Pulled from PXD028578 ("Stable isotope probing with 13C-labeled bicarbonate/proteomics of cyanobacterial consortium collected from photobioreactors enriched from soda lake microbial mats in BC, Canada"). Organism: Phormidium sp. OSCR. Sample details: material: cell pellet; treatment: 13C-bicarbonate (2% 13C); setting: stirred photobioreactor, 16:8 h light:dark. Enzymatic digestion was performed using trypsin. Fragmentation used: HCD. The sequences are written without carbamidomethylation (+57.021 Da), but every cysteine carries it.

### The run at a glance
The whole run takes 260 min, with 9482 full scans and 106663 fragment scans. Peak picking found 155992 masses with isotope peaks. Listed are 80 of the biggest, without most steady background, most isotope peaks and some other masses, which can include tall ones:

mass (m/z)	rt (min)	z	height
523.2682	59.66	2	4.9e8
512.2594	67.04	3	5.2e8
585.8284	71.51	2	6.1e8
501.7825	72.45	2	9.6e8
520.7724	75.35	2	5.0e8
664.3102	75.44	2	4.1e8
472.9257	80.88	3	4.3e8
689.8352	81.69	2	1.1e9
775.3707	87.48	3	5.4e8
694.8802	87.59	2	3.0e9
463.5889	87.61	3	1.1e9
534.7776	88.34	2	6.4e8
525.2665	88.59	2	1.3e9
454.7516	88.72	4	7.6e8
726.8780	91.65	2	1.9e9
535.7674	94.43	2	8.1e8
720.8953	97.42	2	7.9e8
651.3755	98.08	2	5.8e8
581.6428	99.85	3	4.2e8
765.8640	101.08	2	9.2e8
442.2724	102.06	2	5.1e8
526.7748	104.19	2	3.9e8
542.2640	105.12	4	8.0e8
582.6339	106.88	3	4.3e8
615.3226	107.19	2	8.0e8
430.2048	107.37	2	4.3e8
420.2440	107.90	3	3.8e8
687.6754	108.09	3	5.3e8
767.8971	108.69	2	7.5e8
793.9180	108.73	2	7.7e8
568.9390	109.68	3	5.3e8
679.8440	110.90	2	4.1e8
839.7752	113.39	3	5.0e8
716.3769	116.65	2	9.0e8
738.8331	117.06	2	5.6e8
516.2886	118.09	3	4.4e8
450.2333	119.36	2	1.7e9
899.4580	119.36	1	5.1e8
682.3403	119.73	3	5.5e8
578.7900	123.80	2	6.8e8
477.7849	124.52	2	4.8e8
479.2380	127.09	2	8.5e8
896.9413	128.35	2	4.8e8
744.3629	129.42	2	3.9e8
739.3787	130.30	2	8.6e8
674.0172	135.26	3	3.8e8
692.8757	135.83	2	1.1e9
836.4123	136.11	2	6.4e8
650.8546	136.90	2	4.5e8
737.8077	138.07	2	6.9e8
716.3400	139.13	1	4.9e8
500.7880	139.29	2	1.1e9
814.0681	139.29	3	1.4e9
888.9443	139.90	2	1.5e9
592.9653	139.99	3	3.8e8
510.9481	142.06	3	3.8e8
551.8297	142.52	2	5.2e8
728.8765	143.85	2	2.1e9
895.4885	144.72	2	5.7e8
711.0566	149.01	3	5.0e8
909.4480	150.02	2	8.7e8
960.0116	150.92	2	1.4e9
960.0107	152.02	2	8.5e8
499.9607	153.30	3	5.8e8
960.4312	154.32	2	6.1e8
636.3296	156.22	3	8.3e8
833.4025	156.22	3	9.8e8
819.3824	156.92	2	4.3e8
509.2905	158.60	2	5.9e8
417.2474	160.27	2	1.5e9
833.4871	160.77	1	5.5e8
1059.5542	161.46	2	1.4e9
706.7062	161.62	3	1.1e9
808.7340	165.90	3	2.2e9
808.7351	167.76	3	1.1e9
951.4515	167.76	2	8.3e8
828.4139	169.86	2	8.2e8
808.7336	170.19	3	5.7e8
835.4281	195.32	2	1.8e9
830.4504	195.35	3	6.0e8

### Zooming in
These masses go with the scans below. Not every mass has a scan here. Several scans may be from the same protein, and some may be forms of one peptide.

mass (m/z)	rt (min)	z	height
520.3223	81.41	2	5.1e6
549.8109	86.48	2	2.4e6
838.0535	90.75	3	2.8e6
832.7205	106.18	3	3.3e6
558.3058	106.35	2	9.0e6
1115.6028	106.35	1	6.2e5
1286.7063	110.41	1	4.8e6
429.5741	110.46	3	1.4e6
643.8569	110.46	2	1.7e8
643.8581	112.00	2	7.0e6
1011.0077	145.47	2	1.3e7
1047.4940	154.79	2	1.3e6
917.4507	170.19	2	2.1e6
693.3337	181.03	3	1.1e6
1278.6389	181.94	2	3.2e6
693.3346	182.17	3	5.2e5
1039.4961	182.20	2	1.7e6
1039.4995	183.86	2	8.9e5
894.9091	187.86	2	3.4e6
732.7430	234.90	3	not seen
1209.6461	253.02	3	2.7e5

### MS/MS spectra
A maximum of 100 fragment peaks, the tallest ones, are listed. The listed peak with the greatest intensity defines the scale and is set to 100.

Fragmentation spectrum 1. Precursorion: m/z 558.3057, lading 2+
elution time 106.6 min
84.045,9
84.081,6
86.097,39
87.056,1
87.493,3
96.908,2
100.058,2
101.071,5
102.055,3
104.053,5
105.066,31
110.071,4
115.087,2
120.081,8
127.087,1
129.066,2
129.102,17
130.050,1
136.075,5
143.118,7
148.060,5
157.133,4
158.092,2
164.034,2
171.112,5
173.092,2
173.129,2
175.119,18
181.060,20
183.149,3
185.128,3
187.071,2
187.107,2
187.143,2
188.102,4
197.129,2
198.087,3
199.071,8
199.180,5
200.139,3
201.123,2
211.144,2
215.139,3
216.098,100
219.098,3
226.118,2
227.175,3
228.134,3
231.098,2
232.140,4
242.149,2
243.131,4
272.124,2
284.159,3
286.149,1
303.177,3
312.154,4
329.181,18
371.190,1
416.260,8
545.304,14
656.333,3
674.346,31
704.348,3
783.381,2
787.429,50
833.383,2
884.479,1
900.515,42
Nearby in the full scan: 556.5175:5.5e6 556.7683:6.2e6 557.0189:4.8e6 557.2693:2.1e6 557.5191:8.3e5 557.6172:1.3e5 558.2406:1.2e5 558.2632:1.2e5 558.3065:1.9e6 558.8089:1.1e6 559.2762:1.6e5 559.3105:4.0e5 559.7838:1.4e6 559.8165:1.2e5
First choice: SQILEELQR
Conf.: high
Peaks accounted for: 84.05: imm E-H2O; 86.10: imm L/I; 101.07: imm Q; 102.06: imm E; 158.09: y1-NH3; 175.12: y1; 188.10: a2; 198.09: b2-H2O; 199.07: b2-NH3; 199.18: internal IL-CO; 215.14: internal LE-CO; 216.10: b2; 227.18: internal IL; 242.15: internal QI; 243.13: internal LE; 286.15: y2-NH3; 303.18: y2; 312.15: b3-NH3; 329.18: b3; 371.19: internal ELQ; 416.26: y3; 545.30: y4; 656.33: y5-H2O; 674.35: y5; 787.43: y6; 900.52: y7

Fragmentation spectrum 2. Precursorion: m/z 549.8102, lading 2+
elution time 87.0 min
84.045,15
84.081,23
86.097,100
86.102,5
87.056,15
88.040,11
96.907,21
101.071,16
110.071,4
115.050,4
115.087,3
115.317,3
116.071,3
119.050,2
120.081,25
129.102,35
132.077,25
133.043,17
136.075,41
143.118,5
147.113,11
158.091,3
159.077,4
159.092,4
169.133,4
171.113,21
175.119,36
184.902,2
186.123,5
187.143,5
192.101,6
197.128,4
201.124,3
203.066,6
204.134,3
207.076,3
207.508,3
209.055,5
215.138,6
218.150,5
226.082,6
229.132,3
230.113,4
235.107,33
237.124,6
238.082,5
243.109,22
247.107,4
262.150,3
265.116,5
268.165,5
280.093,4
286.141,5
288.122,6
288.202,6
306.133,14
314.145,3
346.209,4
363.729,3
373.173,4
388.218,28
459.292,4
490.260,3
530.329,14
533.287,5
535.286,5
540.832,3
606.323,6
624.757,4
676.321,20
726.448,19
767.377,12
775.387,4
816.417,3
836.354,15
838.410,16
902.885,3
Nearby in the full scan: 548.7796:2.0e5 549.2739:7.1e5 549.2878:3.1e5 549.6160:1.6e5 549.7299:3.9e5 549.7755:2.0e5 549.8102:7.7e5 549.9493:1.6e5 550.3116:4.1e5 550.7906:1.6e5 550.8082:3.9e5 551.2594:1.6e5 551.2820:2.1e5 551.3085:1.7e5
First choice: LGDSPVAIQAK
Conf.: high
Peaks accounted for: 84.05: imm Q-NH3; 84.08: imm K-NH3; 86.10: imm L/I; 88.04: imm D; 101.07: imm Q; 129.10: y1-H2O; 143.12: a2; 147.11: y1; 171.11: b2; 201.12: y2-NH3; 218.15: y2; 268.17: internal PVA; 286.14: b3; 346.21: y3; 363.73: y7++; 373.17: b4; 459.29: y4; 530.33: y5; 726.45: y7

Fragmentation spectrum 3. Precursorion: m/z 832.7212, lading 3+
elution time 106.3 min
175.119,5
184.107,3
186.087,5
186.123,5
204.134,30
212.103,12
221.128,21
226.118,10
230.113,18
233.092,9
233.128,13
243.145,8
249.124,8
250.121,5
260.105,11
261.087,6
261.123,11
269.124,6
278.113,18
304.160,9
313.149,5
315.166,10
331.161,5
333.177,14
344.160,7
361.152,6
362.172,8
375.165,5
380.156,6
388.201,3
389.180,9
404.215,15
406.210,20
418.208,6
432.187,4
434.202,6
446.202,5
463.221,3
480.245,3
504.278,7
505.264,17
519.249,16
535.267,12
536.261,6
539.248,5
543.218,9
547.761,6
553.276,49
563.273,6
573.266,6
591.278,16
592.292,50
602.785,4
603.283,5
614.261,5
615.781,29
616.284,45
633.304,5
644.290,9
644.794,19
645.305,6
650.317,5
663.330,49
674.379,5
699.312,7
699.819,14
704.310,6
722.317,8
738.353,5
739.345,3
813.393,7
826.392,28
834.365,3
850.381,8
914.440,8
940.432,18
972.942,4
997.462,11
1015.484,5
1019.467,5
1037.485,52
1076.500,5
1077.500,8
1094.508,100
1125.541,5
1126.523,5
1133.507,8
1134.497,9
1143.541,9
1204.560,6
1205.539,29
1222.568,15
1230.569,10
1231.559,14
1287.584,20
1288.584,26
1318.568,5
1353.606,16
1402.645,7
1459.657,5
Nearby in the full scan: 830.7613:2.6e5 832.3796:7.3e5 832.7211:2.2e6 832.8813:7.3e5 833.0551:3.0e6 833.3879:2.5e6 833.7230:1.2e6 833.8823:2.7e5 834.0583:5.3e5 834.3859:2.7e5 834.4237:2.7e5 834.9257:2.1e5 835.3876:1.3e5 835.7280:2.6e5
First choice: YNKFPYTTQMQGPNYASTAEGK
Conf.: high
Peaks accounted for: 184.11: internal PN-CO; 186.09: internal QG; 186.12: y2-H2O; 204.13: y2; 212.10: internal PN; 230.11: internal TQ; 233.13: internal PY-CO; 243.15: internal NK; 250.12: a2; 260.11: b2-H2O; 261.09: b2-NH3; 261.12: internal PY; 269.12: internal GPN; 278.11: b2; 313.15: internal TTQ-H2O; 315.17: y3-H2O; 331.16: internal TTQ; 333.18: y3; 344.16: internal PYT-H2O; 361.15: internal TQM; 362.17: internal PYT; 375.17: internal PNY; 388.20: b3-H2O; 389.18: b3-NH3; 404.22: y4; 406.21: b3; 432.19: internal GPNY; 446.20: internal PNYA; 463.22: internal PYTT; 505.26: y5; 519.25: y10++; 535.27: b4-H2O; 539.25: y11-NH3++; 547.76: y11++; 553.28: b4; 563.27: b9-H2O++; 591.28: internal PYTTQ; 592.29: y6; 602.79: y12-H2O++; 603.28: y12-H2O++ isotope; 633.30: b5-NH3; 663.33: y7; 722.32: internal PYTTQM; 813.39: b6; 826.39: y8; 914.44: b7; 940.43: y9; 1015.48: b8; 1019.47: y10-H2O; 1037.49: y10; 1076.50: y11-H2O; 1094.51: y11; 1125.54: b9-H2O; 1126.52: b9-NH3; 1143.54: b9; 1204.56: y12-H2O; 1205.54: y12-NH3; 1222.57: y12; 1353.61: y13; 1402.65: b11; 1459.66: b12

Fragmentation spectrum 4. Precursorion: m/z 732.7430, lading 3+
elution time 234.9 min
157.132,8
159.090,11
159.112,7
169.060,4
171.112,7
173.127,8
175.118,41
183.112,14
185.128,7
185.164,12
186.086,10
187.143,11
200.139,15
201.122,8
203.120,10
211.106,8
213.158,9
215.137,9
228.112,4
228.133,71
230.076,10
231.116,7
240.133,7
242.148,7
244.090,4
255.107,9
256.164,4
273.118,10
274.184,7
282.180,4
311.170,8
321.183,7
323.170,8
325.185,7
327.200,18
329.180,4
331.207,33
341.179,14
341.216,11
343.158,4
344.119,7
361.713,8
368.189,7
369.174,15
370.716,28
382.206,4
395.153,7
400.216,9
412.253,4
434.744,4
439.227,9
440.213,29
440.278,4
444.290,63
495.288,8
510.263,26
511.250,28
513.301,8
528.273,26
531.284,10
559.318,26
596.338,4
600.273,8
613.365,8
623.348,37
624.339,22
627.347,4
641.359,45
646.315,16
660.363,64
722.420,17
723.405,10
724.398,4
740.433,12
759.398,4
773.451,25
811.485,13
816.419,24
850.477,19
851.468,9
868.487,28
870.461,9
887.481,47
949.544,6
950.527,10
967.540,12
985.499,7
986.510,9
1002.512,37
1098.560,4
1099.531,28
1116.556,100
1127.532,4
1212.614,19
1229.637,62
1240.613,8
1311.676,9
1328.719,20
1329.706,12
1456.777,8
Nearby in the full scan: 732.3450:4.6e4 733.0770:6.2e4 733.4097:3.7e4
First choice: QGSIAAIVQVLNDNLTDLGVR
Conf.: fairly high
Peaks accounted for: 157.13: internal IA-CO; 169.06: b2-NH3; 171.11: internal LG; 173.13: internal SI-CO; 175.12: y1; 183.11: internal SI-H2O; 185.13: internal IA; 185.16: internal IV-CO; 186.09: b2; 187.14: internal LT-CO; 200.14: internal VQ-CO; 201.12: internal SI; 213.16: internal IV; 215.14: internal LT; 228.13: internal VQ; 230.08: internal ND; 255.11: b3-H2O; 256.16: internal IAA; 273.12: b3; 274.18: y2; 311.17: internal NLT-H2O; 327.20: internal VQV; 329.18: internal NLT; 331.21: y3; 341.22: internal IVQ; 343.16: internal LND; 344.12: internal NDN; 368.19: b4-H2O; 369.17: b4-NH3; 412.25: internal AIVQ; 439.23: b5-H2O; 440.21: b5-NH3; 444.29: y4; 510.26: b6-H2O; 511.25: b6-NH3; 528.27: b6; 559.32: y5; 613.37: a7; 623.35: b7-H2O; 624.34: b7-NH3; 641.36: b7; 660.36: y6; 722.42: b8-H2O; 723.41: b8-NH3; 740.43: b8; 773.45: y7; 850.48: b9-H2O; 851.47: b9-NH3; 868.49: b9; 870.46: y8-NH3; 887.48: y8; 949.54: b10-H2O; 950.53: b10-NH3; 967.54: b10; 985.50: y9-NH3; 1002.51: y9; 1098.56: y10-H2O; 1099.53: y10-NH3; 1116.56: y10; 1212.61: y11-NH3; 1229.64: y11; 1311.68: y12-NH3; 1328.72: y12; 1456.78: y13

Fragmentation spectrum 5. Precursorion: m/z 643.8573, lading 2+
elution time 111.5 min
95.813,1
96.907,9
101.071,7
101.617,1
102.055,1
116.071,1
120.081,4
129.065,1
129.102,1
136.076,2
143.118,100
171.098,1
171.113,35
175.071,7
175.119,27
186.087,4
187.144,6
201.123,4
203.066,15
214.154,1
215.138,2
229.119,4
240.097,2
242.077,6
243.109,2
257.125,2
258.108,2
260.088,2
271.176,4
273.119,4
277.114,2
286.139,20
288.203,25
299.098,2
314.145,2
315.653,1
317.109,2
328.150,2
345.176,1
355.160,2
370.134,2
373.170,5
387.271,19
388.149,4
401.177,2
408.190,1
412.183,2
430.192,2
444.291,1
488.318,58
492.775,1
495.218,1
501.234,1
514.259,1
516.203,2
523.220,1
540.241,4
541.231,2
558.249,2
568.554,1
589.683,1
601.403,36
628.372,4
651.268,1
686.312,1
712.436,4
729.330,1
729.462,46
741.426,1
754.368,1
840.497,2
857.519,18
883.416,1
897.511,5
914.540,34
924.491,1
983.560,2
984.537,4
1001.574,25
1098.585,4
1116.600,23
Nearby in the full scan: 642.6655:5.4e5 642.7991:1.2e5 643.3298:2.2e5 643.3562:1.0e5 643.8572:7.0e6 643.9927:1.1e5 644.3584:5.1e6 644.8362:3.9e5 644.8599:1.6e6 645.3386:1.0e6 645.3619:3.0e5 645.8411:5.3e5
First choice: GLDSGQQITVLR
Conf.: high
Peaks accounted for: 101.07: imm Q; 143.12: a2; 171.11: b2; 175.07: internal DS-CO; 175.12: y1; 186.09: internal GQ; 187.14: internal IT-CO; 201.12: internal TV; 203.07: internal DS; 215.14: internal IT; 229.12: internal LD; 242.08: internal DSG-H2O; 257.13: internal QQ; 260.09: internal DSG; 271.18: y2-NH3; 273.12: internal SGQ; 286.14: b3; 288.20: y2; 314.15: internal GQQ; 345.18: a4; 355.16: b4-H2O; 373.17: b4; 387.27: y3; 388.15: internal DSGQ; 401.18: internal SGQQ; 412.18: b5-H2O; 430.19: b5; 488.32: y4; 492.78: y9-NH3++; 540.24: b6-H2O; 558.25: b6; 601.40: y5; 686.31: b7; 712.44: y6-NH3; 729.46: y6; 840.50: y7-NH3; 857.52: y7; 883.42: b9-NH3; 897.51: y8-NH3; 914.54: y8; 983.56: y9-H2O; 984.54: y9-NH3; 1001.57: y9; 1098.59: y10-H2O; 1116.60: y10

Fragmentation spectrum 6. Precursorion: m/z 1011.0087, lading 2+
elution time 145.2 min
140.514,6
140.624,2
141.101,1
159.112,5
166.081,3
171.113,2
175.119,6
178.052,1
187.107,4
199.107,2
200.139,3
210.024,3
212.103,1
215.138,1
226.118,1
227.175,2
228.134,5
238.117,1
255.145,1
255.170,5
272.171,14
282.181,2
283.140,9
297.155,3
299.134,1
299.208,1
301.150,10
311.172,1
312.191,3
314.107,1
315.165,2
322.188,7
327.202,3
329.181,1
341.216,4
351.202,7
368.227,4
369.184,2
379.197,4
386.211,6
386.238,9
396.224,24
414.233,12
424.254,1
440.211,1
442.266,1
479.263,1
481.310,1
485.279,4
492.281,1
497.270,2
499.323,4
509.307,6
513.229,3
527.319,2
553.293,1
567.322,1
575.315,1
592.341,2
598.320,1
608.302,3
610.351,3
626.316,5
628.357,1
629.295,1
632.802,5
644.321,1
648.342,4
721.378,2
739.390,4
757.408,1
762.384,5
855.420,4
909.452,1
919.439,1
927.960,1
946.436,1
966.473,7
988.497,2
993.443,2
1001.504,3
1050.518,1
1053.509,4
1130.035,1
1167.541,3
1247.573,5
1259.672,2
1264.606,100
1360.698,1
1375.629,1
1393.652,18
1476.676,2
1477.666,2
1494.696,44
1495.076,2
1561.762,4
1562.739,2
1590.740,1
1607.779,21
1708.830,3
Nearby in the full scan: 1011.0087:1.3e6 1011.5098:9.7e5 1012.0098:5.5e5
First choice: SVGGIITEPNSGFNYVNPR
Conf.: high
Peaks accounted for: 159.11: a2; 171.11: internal GI; 175.12: y1; 187.11: b2; 212.10: internal PN; 215.14: internal IT; 226.12: b3-H2O; 227.18: internal II; 228.13: internal GGI; 255.15: y2-NH3; 272.17: y2; 283.14: b4-H2O; 299.13: internal PNS; 301.15: b4; 311.17: internal VNP; 327.20: internal VGGI; 341.22: internal GGII; 369.18: y3-NH3; 386.21: y3; 386.24: a5; 396.22: b5-H2O; 414.23: b5; 485.28: y4; 499.32: a6; 509.31: b6-H2O; 527.32: b6; 610.35: b7-H2O; 628.36: b7; 632.80: y11++; 648.34: y5; 739.39: b8-H2O; 757.41: b8; 762.38: y6; 909.45: y7; 966.47: y8; 1053.51: y9; 1167.54: y10; 1247.57: y11-NH3; 1264.61: y11; 1375.63: y12-H2O; 1393.65: y12; 1476.68: y13-H2O; 1477.67: y13-NH3; 1494.70: y13; 1590.74: y14-NH3; 1607.78: y14

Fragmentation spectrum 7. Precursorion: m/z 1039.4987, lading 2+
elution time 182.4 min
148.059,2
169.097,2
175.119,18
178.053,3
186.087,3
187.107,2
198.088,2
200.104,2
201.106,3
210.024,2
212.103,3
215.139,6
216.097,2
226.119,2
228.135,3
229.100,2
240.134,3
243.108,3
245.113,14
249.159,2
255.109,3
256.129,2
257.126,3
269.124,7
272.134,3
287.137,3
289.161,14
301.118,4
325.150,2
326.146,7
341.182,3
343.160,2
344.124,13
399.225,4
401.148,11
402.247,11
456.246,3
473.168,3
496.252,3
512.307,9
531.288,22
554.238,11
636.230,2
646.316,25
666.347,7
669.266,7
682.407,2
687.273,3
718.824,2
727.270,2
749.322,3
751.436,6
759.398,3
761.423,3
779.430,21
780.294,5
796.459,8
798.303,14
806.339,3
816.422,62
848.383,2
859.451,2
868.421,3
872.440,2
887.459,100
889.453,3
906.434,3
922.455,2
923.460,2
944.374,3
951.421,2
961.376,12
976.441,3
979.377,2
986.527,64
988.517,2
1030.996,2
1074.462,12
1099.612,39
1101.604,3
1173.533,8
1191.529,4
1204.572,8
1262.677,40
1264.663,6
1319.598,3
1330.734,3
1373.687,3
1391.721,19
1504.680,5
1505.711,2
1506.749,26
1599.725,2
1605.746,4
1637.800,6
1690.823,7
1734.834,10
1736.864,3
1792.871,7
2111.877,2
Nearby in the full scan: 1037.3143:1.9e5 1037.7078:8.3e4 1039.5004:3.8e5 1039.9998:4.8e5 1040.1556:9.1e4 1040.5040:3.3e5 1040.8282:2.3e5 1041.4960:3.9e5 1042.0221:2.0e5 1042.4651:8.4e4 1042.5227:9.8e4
First choice: AGGTGPMDEYLVAGIDEINR
Conf.: high
Peaks accounted for: 175.12: y1; 186.09: b3; 198.09: internal GGT-H2O; 201.11: internal PM-CO; 216.10: internal GGT; 228.14: internal IN; 229.10: internal PM; 256.13: internal TGP; 269.12: b4-H2O; 272.13: y2-NH3; 287.14: b4; 289.16: y2; 326.15: b5-H2O; 401.15: internal GPMD; 402.25: y3; 473.17: internal PMDE; 531.29: y4; 554.24: b7-H2O; 636.23: internal PMDEY; 646.32: y5; 669.27: b8-H2O; 687.27: b8; 749.32: internal PMDEYL; 759.40: y6; 798.30: b9-H2O; 816.42: y7; 887.46: y8; 961.38: b10-H2O; 979.38: b10; 986.53: y9; 1031.00: prec-NH3++; 1074.46: b11-H2O; 1099.61: y10; 1173.53: b12-H2O; 1191.53: b12; 1262.68: y11; 1319.60: b14; 1391.72: y12; 1506.75: y13; 1637.80: y14; 1734.83: y15

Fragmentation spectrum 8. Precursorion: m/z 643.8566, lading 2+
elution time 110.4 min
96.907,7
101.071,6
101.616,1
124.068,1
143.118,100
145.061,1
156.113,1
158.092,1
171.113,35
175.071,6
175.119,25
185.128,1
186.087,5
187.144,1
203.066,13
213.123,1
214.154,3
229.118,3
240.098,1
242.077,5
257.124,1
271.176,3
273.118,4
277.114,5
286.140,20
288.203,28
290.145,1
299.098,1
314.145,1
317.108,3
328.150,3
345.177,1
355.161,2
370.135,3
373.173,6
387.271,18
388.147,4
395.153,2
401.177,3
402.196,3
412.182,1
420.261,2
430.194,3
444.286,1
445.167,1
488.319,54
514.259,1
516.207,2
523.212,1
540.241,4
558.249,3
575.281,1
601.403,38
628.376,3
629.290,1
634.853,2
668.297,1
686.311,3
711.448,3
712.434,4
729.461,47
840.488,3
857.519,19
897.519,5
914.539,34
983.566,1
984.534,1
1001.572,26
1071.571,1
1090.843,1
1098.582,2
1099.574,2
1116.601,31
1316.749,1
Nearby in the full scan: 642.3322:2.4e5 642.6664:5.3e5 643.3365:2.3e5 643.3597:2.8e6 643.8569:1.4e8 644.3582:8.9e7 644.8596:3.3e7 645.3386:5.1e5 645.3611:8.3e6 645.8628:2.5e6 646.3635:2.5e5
The same precursor as scan 5. Shared peaks include that scan's y3, y4, y5, y6, y7, y8, y9 and y10.
First choice: GLDSGQQITVLR
Conf.: high
Peaks accounted for: 101.07: imm Q; 143.12: a2; 145.06: internal SG; 158.09: y1-NH3; 171.11: b2; 175.07: internal DS-CO; 175.12: y1; 186.09: internal GQ; 203.07: internal DS; 229.12: internal LD; 257.12: internal QQ; 271.18: y2-NH3; 273.12: internal SGQ; 286.14: b3; 288.20: y2; 314.15: internal GQQ; 345.18: a4; 355.16: b4-H2O; 373.17: b4; 387.27: y3; 388.15: internal DSGQ; 401.18: internal SGQQ; 402.20: a5; 412.18: b5-H2O; 420.26: y7-H2O++; 430.19: b5; 488.32: y4; 540.24: b6-H2O; 558.25: b6; 601.40: y5; 634.85: prec-H2O++; 668.30: b7-H2O; 686.31: b7; 711.45: y6-H2O; 712.43: y6-NH3; 729.46: y6; 840.49: y7-NH3; 857.52: y7; 897.52: y8-NH3; 914.54: y8; 983.57: y9-H2O; 1001.57: y9; 1098.58: y10-H2O; 1099.57: y10-NH3; 1116.60: y10

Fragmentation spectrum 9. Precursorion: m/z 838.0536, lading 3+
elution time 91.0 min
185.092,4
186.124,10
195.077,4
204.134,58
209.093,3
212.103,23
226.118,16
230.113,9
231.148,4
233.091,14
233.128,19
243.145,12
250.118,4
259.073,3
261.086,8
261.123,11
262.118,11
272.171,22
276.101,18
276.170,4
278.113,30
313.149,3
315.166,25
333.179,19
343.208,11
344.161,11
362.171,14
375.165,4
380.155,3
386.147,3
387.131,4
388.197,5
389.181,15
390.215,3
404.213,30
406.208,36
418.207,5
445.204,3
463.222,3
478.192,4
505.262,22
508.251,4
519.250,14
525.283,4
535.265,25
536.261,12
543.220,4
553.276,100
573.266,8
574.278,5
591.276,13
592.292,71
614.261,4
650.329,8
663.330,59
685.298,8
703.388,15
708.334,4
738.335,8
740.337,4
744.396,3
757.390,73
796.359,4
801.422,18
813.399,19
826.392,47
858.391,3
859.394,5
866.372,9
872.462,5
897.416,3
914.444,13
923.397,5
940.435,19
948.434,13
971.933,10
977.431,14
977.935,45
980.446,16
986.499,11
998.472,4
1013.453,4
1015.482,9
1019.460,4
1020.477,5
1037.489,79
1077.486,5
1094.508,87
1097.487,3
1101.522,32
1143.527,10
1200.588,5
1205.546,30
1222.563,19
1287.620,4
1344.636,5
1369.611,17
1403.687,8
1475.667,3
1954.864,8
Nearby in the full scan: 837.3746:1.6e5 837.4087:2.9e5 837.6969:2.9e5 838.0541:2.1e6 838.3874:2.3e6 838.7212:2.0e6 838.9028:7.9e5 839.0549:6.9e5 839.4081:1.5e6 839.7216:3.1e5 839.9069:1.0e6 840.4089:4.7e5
Relative to scan 3, this peptide measures about 16.00 Da heavier. Recurring here: scan 3's y6, y7, y8, y9, y10, y10++, y11 and y12. Moved by the same mass: scan 3's b12 to 1475.67, y13 to 1369.61.
First choice: YNKFPYTTQM(+15.99)QGPNYASTAEGK
Conf.: high
Peaks accounted for: 186.12: y2-H2O; 204.13: y2; 212.10: internal PN; 230.11: internal TQ; 233.13: internal PY-CO; 243.15: internal NK; 250.12: a2; 261.09: b2-NH3; 261.12: internal PY; 276.10: internal QM(+15.99); 276.17: internal KF; 278.11: b2; 315.17: y3-H2O; 333.18: y3; 344.16: internal PYT-H2O; 362.17: internal PYT; 375.17: internal PNY; 388.20: b3-H2O; 389.18: b3-NH3; 390.22: internal NKF; 404.21: y4; 406.21: b3; 478.19: internal TTQM(+15.99); 505.26: y5; 508.25: b8++; 519.25: y10++; 525.28: a4; 535.27: b4-H2O; 553.28: b4; 574.28: y6-H2O; 591.28: internal PYTTQ; 592.29: y6; 650.33: b5; 663.33: y7; 685.30: y13++; 738.34: b12++; 740.34: y14-H2O++; 796.36: b6-NH3; 813.40: b6; 826.39: y8; 897.42: b7-NH3; 914.44: b7; 923.40: y9-NH3; 940.44: y9; 971.93: y18-NH3++; 980.45: y18++; 998.47: b8-NH3; 1015.48: b8; 1020.48: y10-NH3; 1037.49: y10; 1077.49: y11-NH3; 1094.51: y11; 1205.55: y12-NH3; 1222.56: y12; 1369.61: y13; 1475.67: b12

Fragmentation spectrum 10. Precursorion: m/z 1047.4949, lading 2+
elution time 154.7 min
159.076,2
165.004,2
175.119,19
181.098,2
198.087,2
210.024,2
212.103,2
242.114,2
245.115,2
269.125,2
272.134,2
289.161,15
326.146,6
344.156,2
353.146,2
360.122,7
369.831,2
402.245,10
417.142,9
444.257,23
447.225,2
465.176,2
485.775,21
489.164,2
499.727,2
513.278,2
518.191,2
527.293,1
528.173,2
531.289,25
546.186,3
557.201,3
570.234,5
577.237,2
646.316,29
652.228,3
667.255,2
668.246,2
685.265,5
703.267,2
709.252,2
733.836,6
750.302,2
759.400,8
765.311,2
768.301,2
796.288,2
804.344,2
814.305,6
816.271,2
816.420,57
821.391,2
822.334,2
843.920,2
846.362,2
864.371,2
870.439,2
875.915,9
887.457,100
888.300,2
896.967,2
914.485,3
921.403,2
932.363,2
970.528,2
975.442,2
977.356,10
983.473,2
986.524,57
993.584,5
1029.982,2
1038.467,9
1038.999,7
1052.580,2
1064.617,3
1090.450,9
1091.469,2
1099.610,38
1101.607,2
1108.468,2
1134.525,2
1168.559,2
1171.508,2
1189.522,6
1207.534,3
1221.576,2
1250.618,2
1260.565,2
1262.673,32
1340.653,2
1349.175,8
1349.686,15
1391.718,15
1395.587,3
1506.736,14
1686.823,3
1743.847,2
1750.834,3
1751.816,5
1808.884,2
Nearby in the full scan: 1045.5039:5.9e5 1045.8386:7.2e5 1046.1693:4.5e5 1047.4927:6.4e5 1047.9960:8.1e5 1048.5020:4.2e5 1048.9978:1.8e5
Compared with scan 7, the neutral mass is about 15.99 Da heavier. Shared peaks include that scan's y6, y7, y8, y9, y10, y11, y12 and y13. Shifted by that mass: that scan's b8 to 703.27, b12 to 1207.53, y15 to 1750.83.
First choice: AGGTGPM(+15.99)DEYLVAGIDEINR
Conf.: high
Peaks accounted for: 159.08: internal GT; 175.12: y1; 269.13: b4-H2O; 272.13: y2-NH3; 289.16: y2; 326.15: b5-H2O; 344.16: b5; 360.12: internal PM(+15.99)D; 402.25: y3; 417.14: internal GPM(+15.99)D; 489.16: internal PM(+15.99)DE; 513.28: y4-H2O; 531.29: y4; 570.23: b7-H2O; 646.32: y5; 652.23: internal PM(+15.99)DEY; 685.27: b8-H2O; 703.27: b8; 759.40: y6; 765.31: internal PM(+15.99)DEYL; 814.31: b9-H2O; 816.42: y7; 843.92: y15-CH4SO++; 870.44: y8-NH3; 875.92: y15++; 887.46: y8; 977.36: b10-H2O; 983.47: y18++; 986.52: y9; 1090.45: b11-H2O; 1099.61: y10; 1108.47: b11; 1189.52: b12-H2O; 1207.53: b12; 1260.57: b13-H2O; 1262.67: y11; 1391.72: y12; 1506.74: y13; 1686.82: y15-CH4SO; 1743.85: y16-CH4SO; 1750.83: y15

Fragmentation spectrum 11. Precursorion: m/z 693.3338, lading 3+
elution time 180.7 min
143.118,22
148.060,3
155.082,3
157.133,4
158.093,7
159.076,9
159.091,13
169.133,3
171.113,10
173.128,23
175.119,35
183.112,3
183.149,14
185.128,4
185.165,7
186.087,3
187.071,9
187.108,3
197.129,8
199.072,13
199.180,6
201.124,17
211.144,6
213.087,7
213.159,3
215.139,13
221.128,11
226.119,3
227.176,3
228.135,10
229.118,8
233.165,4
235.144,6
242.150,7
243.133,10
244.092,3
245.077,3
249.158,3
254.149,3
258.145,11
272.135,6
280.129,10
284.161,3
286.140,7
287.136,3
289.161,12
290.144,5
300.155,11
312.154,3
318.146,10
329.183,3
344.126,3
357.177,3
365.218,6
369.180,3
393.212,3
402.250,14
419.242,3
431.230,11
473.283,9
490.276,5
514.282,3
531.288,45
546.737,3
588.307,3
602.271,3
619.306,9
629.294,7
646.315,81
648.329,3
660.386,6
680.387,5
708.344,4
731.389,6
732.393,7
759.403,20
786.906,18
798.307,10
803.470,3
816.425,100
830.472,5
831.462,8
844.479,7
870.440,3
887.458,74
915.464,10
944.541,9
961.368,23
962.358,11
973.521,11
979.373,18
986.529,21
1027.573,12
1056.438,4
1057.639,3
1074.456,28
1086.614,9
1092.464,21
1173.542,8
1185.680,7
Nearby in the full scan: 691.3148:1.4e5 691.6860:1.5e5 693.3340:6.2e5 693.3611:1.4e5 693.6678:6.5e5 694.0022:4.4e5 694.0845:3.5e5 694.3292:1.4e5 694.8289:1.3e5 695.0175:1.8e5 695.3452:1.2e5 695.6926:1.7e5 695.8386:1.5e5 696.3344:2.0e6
The same neutral mass as scan 7, in a different charge state, but 2 min earlier. Shared peaks include that scan's y2, y3, y4, y5, y6, y7, y8 and y9.
First choice: AGGTGPMDEYLVAGIDEINR
Conf.: high
Peaks accounted for: 143.12: internal VA-CO; 155.08: internal GP; 158.09: a3; 159.08: internal GT; 171.11: internal VA; 175.12: y1; 185.17: internal LV-CO; 186.09: b3; 201.12: internal ID-CO; 213.16: internal LV; 215.14: internal EI-CO; 228.14: internal IN; 229.12: internal ID; 242.15: internal AGI; 243.13: internal EI; 245.08: internal DE; 272.14: y2-NH3; 286.14: internal GID; 287.14: b4; 289.16: y2; 344.13: internal PMD; 357.18: internal EIN; 402.25: y3; 531.29: y4; 629.29: y5-NH3; 646.32: y5; 759.40: y6; 798.31: b9-H2O; 816.43: y7; 870.44: y8-NH3; 887.46: y8; 961.37: b10-H2O; 979.37: b10; 986.53: y9; 1074.46: b11-H2O; 1092.46: b11; 1173.54: b12-H2O

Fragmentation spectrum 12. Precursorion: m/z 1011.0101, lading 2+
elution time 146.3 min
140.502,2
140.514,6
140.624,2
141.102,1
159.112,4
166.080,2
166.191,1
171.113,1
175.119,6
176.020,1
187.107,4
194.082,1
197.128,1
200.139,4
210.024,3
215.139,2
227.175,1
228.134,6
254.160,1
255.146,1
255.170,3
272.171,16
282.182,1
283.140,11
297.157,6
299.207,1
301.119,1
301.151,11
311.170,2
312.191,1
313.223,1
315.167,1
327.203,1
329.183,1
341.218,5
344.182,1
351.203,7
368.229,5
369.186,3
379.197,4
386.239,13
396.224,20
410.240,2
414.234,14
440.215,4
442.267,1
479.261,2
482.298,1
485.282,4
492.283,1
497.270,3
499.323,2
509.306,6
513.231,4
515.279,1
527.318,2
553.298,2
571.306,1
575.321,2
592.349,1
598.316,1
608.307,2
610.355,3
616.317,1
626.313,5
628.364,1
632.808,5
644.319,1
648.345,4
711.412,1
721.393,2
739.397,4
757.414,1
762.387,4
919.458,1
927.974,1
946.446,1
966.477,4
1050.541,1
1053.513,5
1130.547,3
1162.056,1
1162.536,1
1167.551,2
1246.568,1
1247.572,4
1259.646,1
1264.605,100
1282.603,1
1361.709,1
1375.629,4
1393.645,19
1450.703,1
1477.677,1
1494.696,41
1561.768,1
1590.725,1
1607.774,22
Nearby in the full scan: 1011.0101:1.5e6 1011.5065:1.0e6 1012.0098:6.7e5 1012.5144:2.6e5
Same precursor as scan 6. The peaks in common include that scan's y8, y9, y10, y11, y11++, y12, y13 and y14.
First choice: SVGGIITEPNSGFNYVNPR
Conf.: high
Peaks accounted for: 159.11: a2; 171.11: internal GI; 175.12: y1; 187.11: b2; 197.13: internal IT-H2O; 215.14: internal IT; 227.18: internal II; 228.13: internal GGI; 254.16: y2-H2O; 255.15: y2-NH3; 272.17: y2; 283.14: b4-H2O; 301.15: b4; 311.17: internal VNP; 327.20: internal VGGI; 341.22: internal GGII; 344.18: internal ITE; 369.19: y3-NH3; 386.24: a5; 396.22: b5-H2O; 414.23: b5; 485.28: y4; 499.32: a6; 509.31: b6-H2O; 527.32: b6; 610.36: b7-H2O; 628.36: b7; 632.81: y11++; 648.35: y5; 739.40: b8-H2O; 757.41: b8; 762.39: y6; 966.48: y8; 1053.51: y9; 1167.55: y10; 1247.57: y11-NH3; 1264.61: y11; 1375.63: y12-H2O; 1393.65: y12; 1477.68: y13-NH3; 1494.70: y13; 1607.77: y14

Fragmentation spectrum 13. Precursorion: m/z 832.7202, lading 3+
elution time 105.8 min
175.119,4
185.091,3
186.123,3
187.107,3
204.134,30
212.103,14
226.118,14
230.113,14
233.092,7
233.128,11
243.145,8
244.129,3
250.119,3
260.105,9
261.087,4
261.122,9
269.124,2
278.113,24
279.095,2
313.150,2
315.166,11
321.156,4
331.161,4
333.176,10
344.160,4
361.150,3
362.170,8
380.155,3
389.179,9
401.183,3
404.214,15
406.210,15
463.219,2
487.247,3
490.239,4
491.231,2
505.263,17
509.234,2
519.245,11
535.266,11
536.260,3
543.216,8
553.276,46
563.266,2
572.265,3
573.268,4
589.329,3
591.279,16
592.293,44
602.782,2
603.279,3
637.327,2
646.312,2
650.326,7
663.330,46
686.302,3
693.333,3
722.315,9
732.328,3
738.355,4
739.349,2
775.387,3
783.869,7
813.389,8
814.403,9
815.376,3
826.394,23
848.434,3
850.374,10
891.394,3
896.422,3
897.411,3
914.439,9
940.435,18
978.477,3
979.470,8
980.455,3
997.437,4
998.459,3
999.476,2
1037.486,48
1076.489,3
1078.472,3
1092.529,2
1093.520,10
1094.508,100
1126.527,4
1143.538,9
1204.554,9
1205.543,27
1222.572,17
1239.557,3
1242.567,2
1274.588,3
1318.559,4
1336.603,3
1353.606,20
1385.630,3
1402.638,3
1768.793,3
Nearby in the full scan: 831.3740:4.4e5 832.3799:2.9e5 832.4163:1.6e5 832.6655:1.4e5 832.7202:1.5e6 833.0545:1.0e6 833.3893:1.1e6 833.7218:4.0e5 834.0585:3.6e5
The same precursor as scan 3. Shared peaks include scan 3's y7, y8, y9, y10, y10++, y11, y12 and y13.
First choice: YNKFPYTTQMQGPNYASTAEGK
Conf.: high
Peaks accounted for: 186.12: y2-H2O; 187.11: y2-NH3; 204.13: y2; 212.10: internal PN; 230.11: internal TQ; 233.13: internal PY-CO; 243.15: internal NK; 244.13: y5-H2O++; 250.12: a2; 260.11: b2-H2O; 261.09: b2-NH3; 261.12: internal PY; 269.12: internal GPN; 278.11: b2; 313.15: internal TTQ-H2O; 315.17: y3-H2O; 331.16: internal TTQ; 333.18: y3; 344.16: internal PYT-H2O; 361.15: internal TQM; 362.17: internal PYT; 389.18: b3-NH3; 404.21: y4; 406.21: b3; 463.22: internal PYTT; 487.25: y5-H2O; 505.26: y5; 509.23: internal FPYT; 519.25: y10++; 535.27: b4-H2O; 553.28: b4; 563.27: b9-H2O++; 591.28: internal PYTTQ; 592.29: y6; 602.78: y12-H2O++; 603.28: y12-NH3++; 650.33: b5; 663.33: y7; 722.32: internal PYTTQM; 732.33: y14-H2O++; 813.39: b6; 826.39: y8; 896.42: b7-H2O; 897.41: b7-NH3; 914.44: b7; 940.44: y9; 998.46: b8-NH3; 1037.49: y10; 1076.49: y11-H2O; 1094.51: y11; 1126.53: b9-NH3; 1143.54: b9; 1204.55: y12-H2O; 1205.54: y12-NH3; 1222.57: y12; 1274.59: b10; 1353.61: y13; 1385.63: b11-NH3; 1402.64: b11

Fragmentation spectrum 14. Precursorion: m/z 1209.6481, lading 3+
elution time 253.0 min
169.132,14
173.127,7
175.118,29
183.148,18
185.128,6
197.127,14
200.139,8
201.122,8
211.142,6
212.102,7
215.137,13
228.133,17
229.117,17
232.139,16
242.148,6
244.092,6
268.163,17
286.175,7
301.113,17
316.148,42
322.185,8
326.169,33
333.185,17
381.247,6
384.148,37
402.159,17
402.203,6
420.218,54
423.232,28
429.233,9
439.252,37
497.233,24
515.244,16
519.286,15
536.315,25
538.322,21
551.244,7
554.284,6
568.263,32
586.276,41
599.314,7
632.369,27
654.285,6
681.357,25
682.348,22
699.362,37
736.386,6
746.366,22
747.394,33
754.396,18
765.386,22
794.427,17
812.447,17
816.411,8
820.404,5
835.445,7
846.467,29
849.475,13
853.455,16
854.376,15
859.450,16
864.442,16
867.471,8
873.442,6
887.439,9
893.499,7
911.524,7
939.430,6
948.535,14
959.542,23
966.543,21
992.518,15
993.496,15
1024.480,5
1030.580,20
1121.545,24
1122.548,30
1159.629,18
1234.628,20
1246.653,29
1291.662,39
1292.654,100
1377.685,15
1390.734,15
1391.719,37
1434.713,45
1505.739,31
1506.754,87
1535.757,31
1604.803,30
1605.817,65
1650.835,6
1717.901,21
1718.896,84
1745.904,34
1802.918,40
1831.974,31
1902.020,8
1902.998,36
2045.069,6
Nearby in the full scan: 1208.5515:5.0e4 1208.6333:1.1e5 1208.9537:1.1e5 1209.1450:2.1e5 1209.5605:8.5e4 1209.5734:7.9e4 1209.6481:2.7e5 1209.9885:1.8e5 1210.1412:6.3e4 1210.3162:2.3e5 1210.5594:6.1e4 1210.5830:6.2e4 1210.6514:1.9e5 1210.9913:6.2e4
First choice: SLDLPVEIVPLYGSVELGPITGMSEAIVDLVSTGR
Conf.: high
Peaks accounted for: 173.13: a2; 175.12: y1; 201.12: b2; 232.14: y2; 268.16: internal LGP; 316.15: b3; 326.17: internal DLP; 333.19: y3; 381.25: internal LGPI; 402.20: y4-H2O; 420.22: y4; 429.23: b4; 439.25: internal LDLP; 519.29: y5; 538.32: internal PVEIV; 632.37: y6; 736.39: b7-H2O; 747.39: y7; 754.40: b7; 816.41: y16-NH3++; 846.47: y8; 849.48: b8-H2O; 864.44: y17-H2O++; 867.47: b8; 873.44: y17++; 948.54: b9-H2O; 959.54: y9; 966.54: b9; 1030.58: y10; 1159.63: y11; 1246.65: y12; 1377.69: y13; 1434.71: y14; 1535.76: y15; 1745.90: y17; 1802.92: y18

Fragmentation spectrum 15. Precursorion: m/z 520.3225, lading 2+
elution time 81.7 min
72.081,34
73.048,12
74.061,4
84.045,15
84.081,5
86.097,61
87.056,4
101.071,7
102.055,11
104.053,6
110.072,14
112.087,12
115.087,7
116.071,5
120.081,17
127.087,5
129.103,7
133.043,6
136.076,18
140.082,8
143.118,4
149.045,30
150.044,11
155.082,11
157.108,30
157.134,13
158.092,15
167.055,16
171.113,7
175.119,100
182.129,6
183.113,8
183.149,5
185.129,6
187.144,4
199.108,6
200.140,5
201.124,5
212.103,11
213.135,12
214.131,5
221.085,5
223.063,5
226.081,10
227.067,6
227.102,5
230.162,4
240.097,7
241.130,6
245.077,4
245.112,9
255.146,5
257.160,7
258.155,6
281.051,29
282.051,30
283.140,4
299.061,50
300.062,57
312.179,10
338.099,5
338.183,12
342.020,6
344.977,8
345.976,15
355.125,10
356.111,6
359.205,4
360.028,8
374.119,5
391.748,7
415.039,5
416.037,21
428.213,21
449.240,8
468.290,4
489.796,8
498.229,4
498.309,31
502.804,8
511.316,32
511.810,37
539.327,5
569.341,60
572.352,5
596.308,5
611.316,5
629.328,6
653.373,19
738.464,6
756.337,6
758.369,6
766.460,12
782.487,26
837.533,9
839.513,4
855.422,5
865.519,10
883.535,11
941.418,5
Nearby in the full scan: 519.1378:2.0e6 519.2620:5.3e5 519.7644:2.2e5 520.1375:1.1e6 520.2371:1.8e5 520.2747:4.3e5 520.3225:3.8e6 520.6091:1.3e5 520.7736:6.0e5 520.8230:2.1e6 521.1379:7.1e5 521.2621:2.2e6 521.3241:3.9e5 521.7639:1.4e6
First choice: RTPLANLVR
Conf.: very low
Other candidates: RTPLANIVR [very low]; RTPIANLVR [very low]
Peaks accounted for, taking the likeliest candidate: 72.08: imm V; 74.06: imm T; 86.10: imm L/I; 87.06: imm N; 112.09: imm R-NH3; 157.11: y1-H2O; 158.09: y1-NH3; 175.12: y1; 230.16: a2; 241.13: b2-NH3; 257.16: y2-NH3; 258.16: b2; 338.18: b3-NH3; 391.75: y7++; 468.29: b4; 511.32: prec-H2O++; 511.81: prec-NH3++; 539.33: b5; 572.35: y5; 653.37: b6; 738.46: a7; 766.46: b7; 782.49: y7; 837.53: a8; 865.52: b8; 883.54: y8

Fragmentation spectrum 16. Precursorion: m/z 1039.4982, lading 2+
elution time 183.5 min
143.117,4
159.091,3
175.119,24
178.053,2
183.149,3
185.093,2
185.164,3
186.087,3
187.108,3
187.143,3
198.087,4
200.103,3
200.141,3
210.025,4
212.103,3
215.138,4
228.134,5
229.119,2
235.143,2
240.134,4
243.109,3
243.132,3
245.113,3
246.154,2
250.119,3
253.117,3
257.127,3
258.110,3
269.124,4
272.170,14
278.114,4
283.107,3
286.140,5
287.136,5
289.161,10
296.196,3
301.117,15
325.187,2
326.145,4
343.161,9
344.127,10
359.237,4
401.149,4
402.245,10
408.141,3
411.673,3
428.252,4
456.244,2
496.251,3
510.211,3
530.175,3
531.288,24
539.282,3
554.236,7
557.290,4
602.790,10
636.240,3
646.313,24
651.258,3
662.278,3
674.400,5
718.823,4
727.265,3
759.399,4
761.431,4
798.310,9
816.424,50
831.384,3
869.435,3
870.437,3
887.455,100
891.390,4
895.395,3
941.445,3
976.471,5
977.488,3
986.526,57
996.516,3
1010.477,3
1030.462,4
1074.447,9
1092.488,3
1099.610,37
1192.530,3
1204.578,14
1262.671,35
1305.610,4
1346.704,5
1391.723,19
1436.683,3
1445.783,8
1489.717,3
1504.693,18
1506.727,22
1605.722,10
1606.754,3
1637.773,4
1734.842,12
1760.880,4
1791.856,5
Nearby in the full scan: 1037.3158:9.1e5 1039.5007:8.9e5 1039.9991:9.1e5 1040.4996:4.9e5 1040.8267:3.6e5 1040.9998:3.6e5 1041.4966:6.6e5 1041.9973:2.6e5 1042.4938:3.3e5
The same precursor as scan 7. Shared peaks include that scan's y8, y9, y10, y11, y12, y13, y14 and y15.
First choice: AGGTGPMDEYLVAGIDEINR
Conf.: high
Peaks accounted for: 175.12: y1; 186.09: b3; 200.14: internal IN-CO; 215.14: internal EI-CO; 228.13: internal IN; 229.12: internal ID; 243.13: internal EI; 269.12: b4-H2O; 286.14: internal GID; 287.14: b4; 289.16: y2; 326.15: b5-H2O; 344.13: internal PMD; 401.15: internal GPMD; 402.25: y3; 408.14: internal DEY; 531.29: y4; 554.24: b7-H2O; 646.31: y5; 759.40: y6; 798.31: b9-H2O; 816.42: y7; 869.44: y8-H2O; 870.44: y8-NH3; 887.46: y8; 986.53: y9; 1074.45: b11-H2O; 1099.61: y10; 1262.67: y11; 1391.72: y12; 1489.72: y13-NH3; 1506.73: y13; 1637.77: y14; 1734.84: y15; 1791.86: y16

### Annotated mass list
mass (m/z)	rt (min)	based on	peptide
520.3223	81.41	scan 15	RTPLANLVR (I or L uncertain)
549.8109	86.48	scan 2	LGDSPVAIQAK
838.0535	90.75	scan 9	YNKFPYTTQM(+15.99)QGPNYASTAEGK
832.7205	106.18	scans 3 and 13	YNKFPYTTQMQGPNYASTAEGK
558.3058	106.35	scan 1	SQILEELQR
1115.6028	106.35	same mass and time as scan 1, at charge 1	SQILEELQR
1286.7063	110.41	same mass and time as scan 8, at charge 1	GLDSGQQITVLR
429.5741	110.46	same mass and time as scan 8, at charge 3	GLDSGQQITVLR
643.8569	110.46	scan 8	GLDSGQQITVLR
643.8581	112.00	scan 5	GLDSGQQITVLR
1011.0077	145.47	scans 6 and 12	SVGGIITEPNSGFNYVNPR
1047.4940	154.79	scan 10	AGGTGPM(+15.99)DEYLVAGIDEINR
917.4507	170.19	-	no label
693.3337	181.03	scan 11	AGGTGPMDEYLVAGIDEINR
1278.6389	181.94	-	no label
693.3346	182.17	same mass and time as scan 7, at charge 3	AGGTGPMDEYLVAGIDEINR
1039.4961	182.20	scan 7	AGGTGPMDEYLVAGIDEINR
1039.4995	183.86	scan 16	AGGTGPMDEYLVAGIDEINR
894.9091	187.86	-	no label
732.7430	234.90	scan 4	QGSIAAIVQVLNDNLTDLGVR
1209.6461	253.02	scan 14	SLDLPVEIVPLYGSVELGPITGMSEAIVDLVSTGR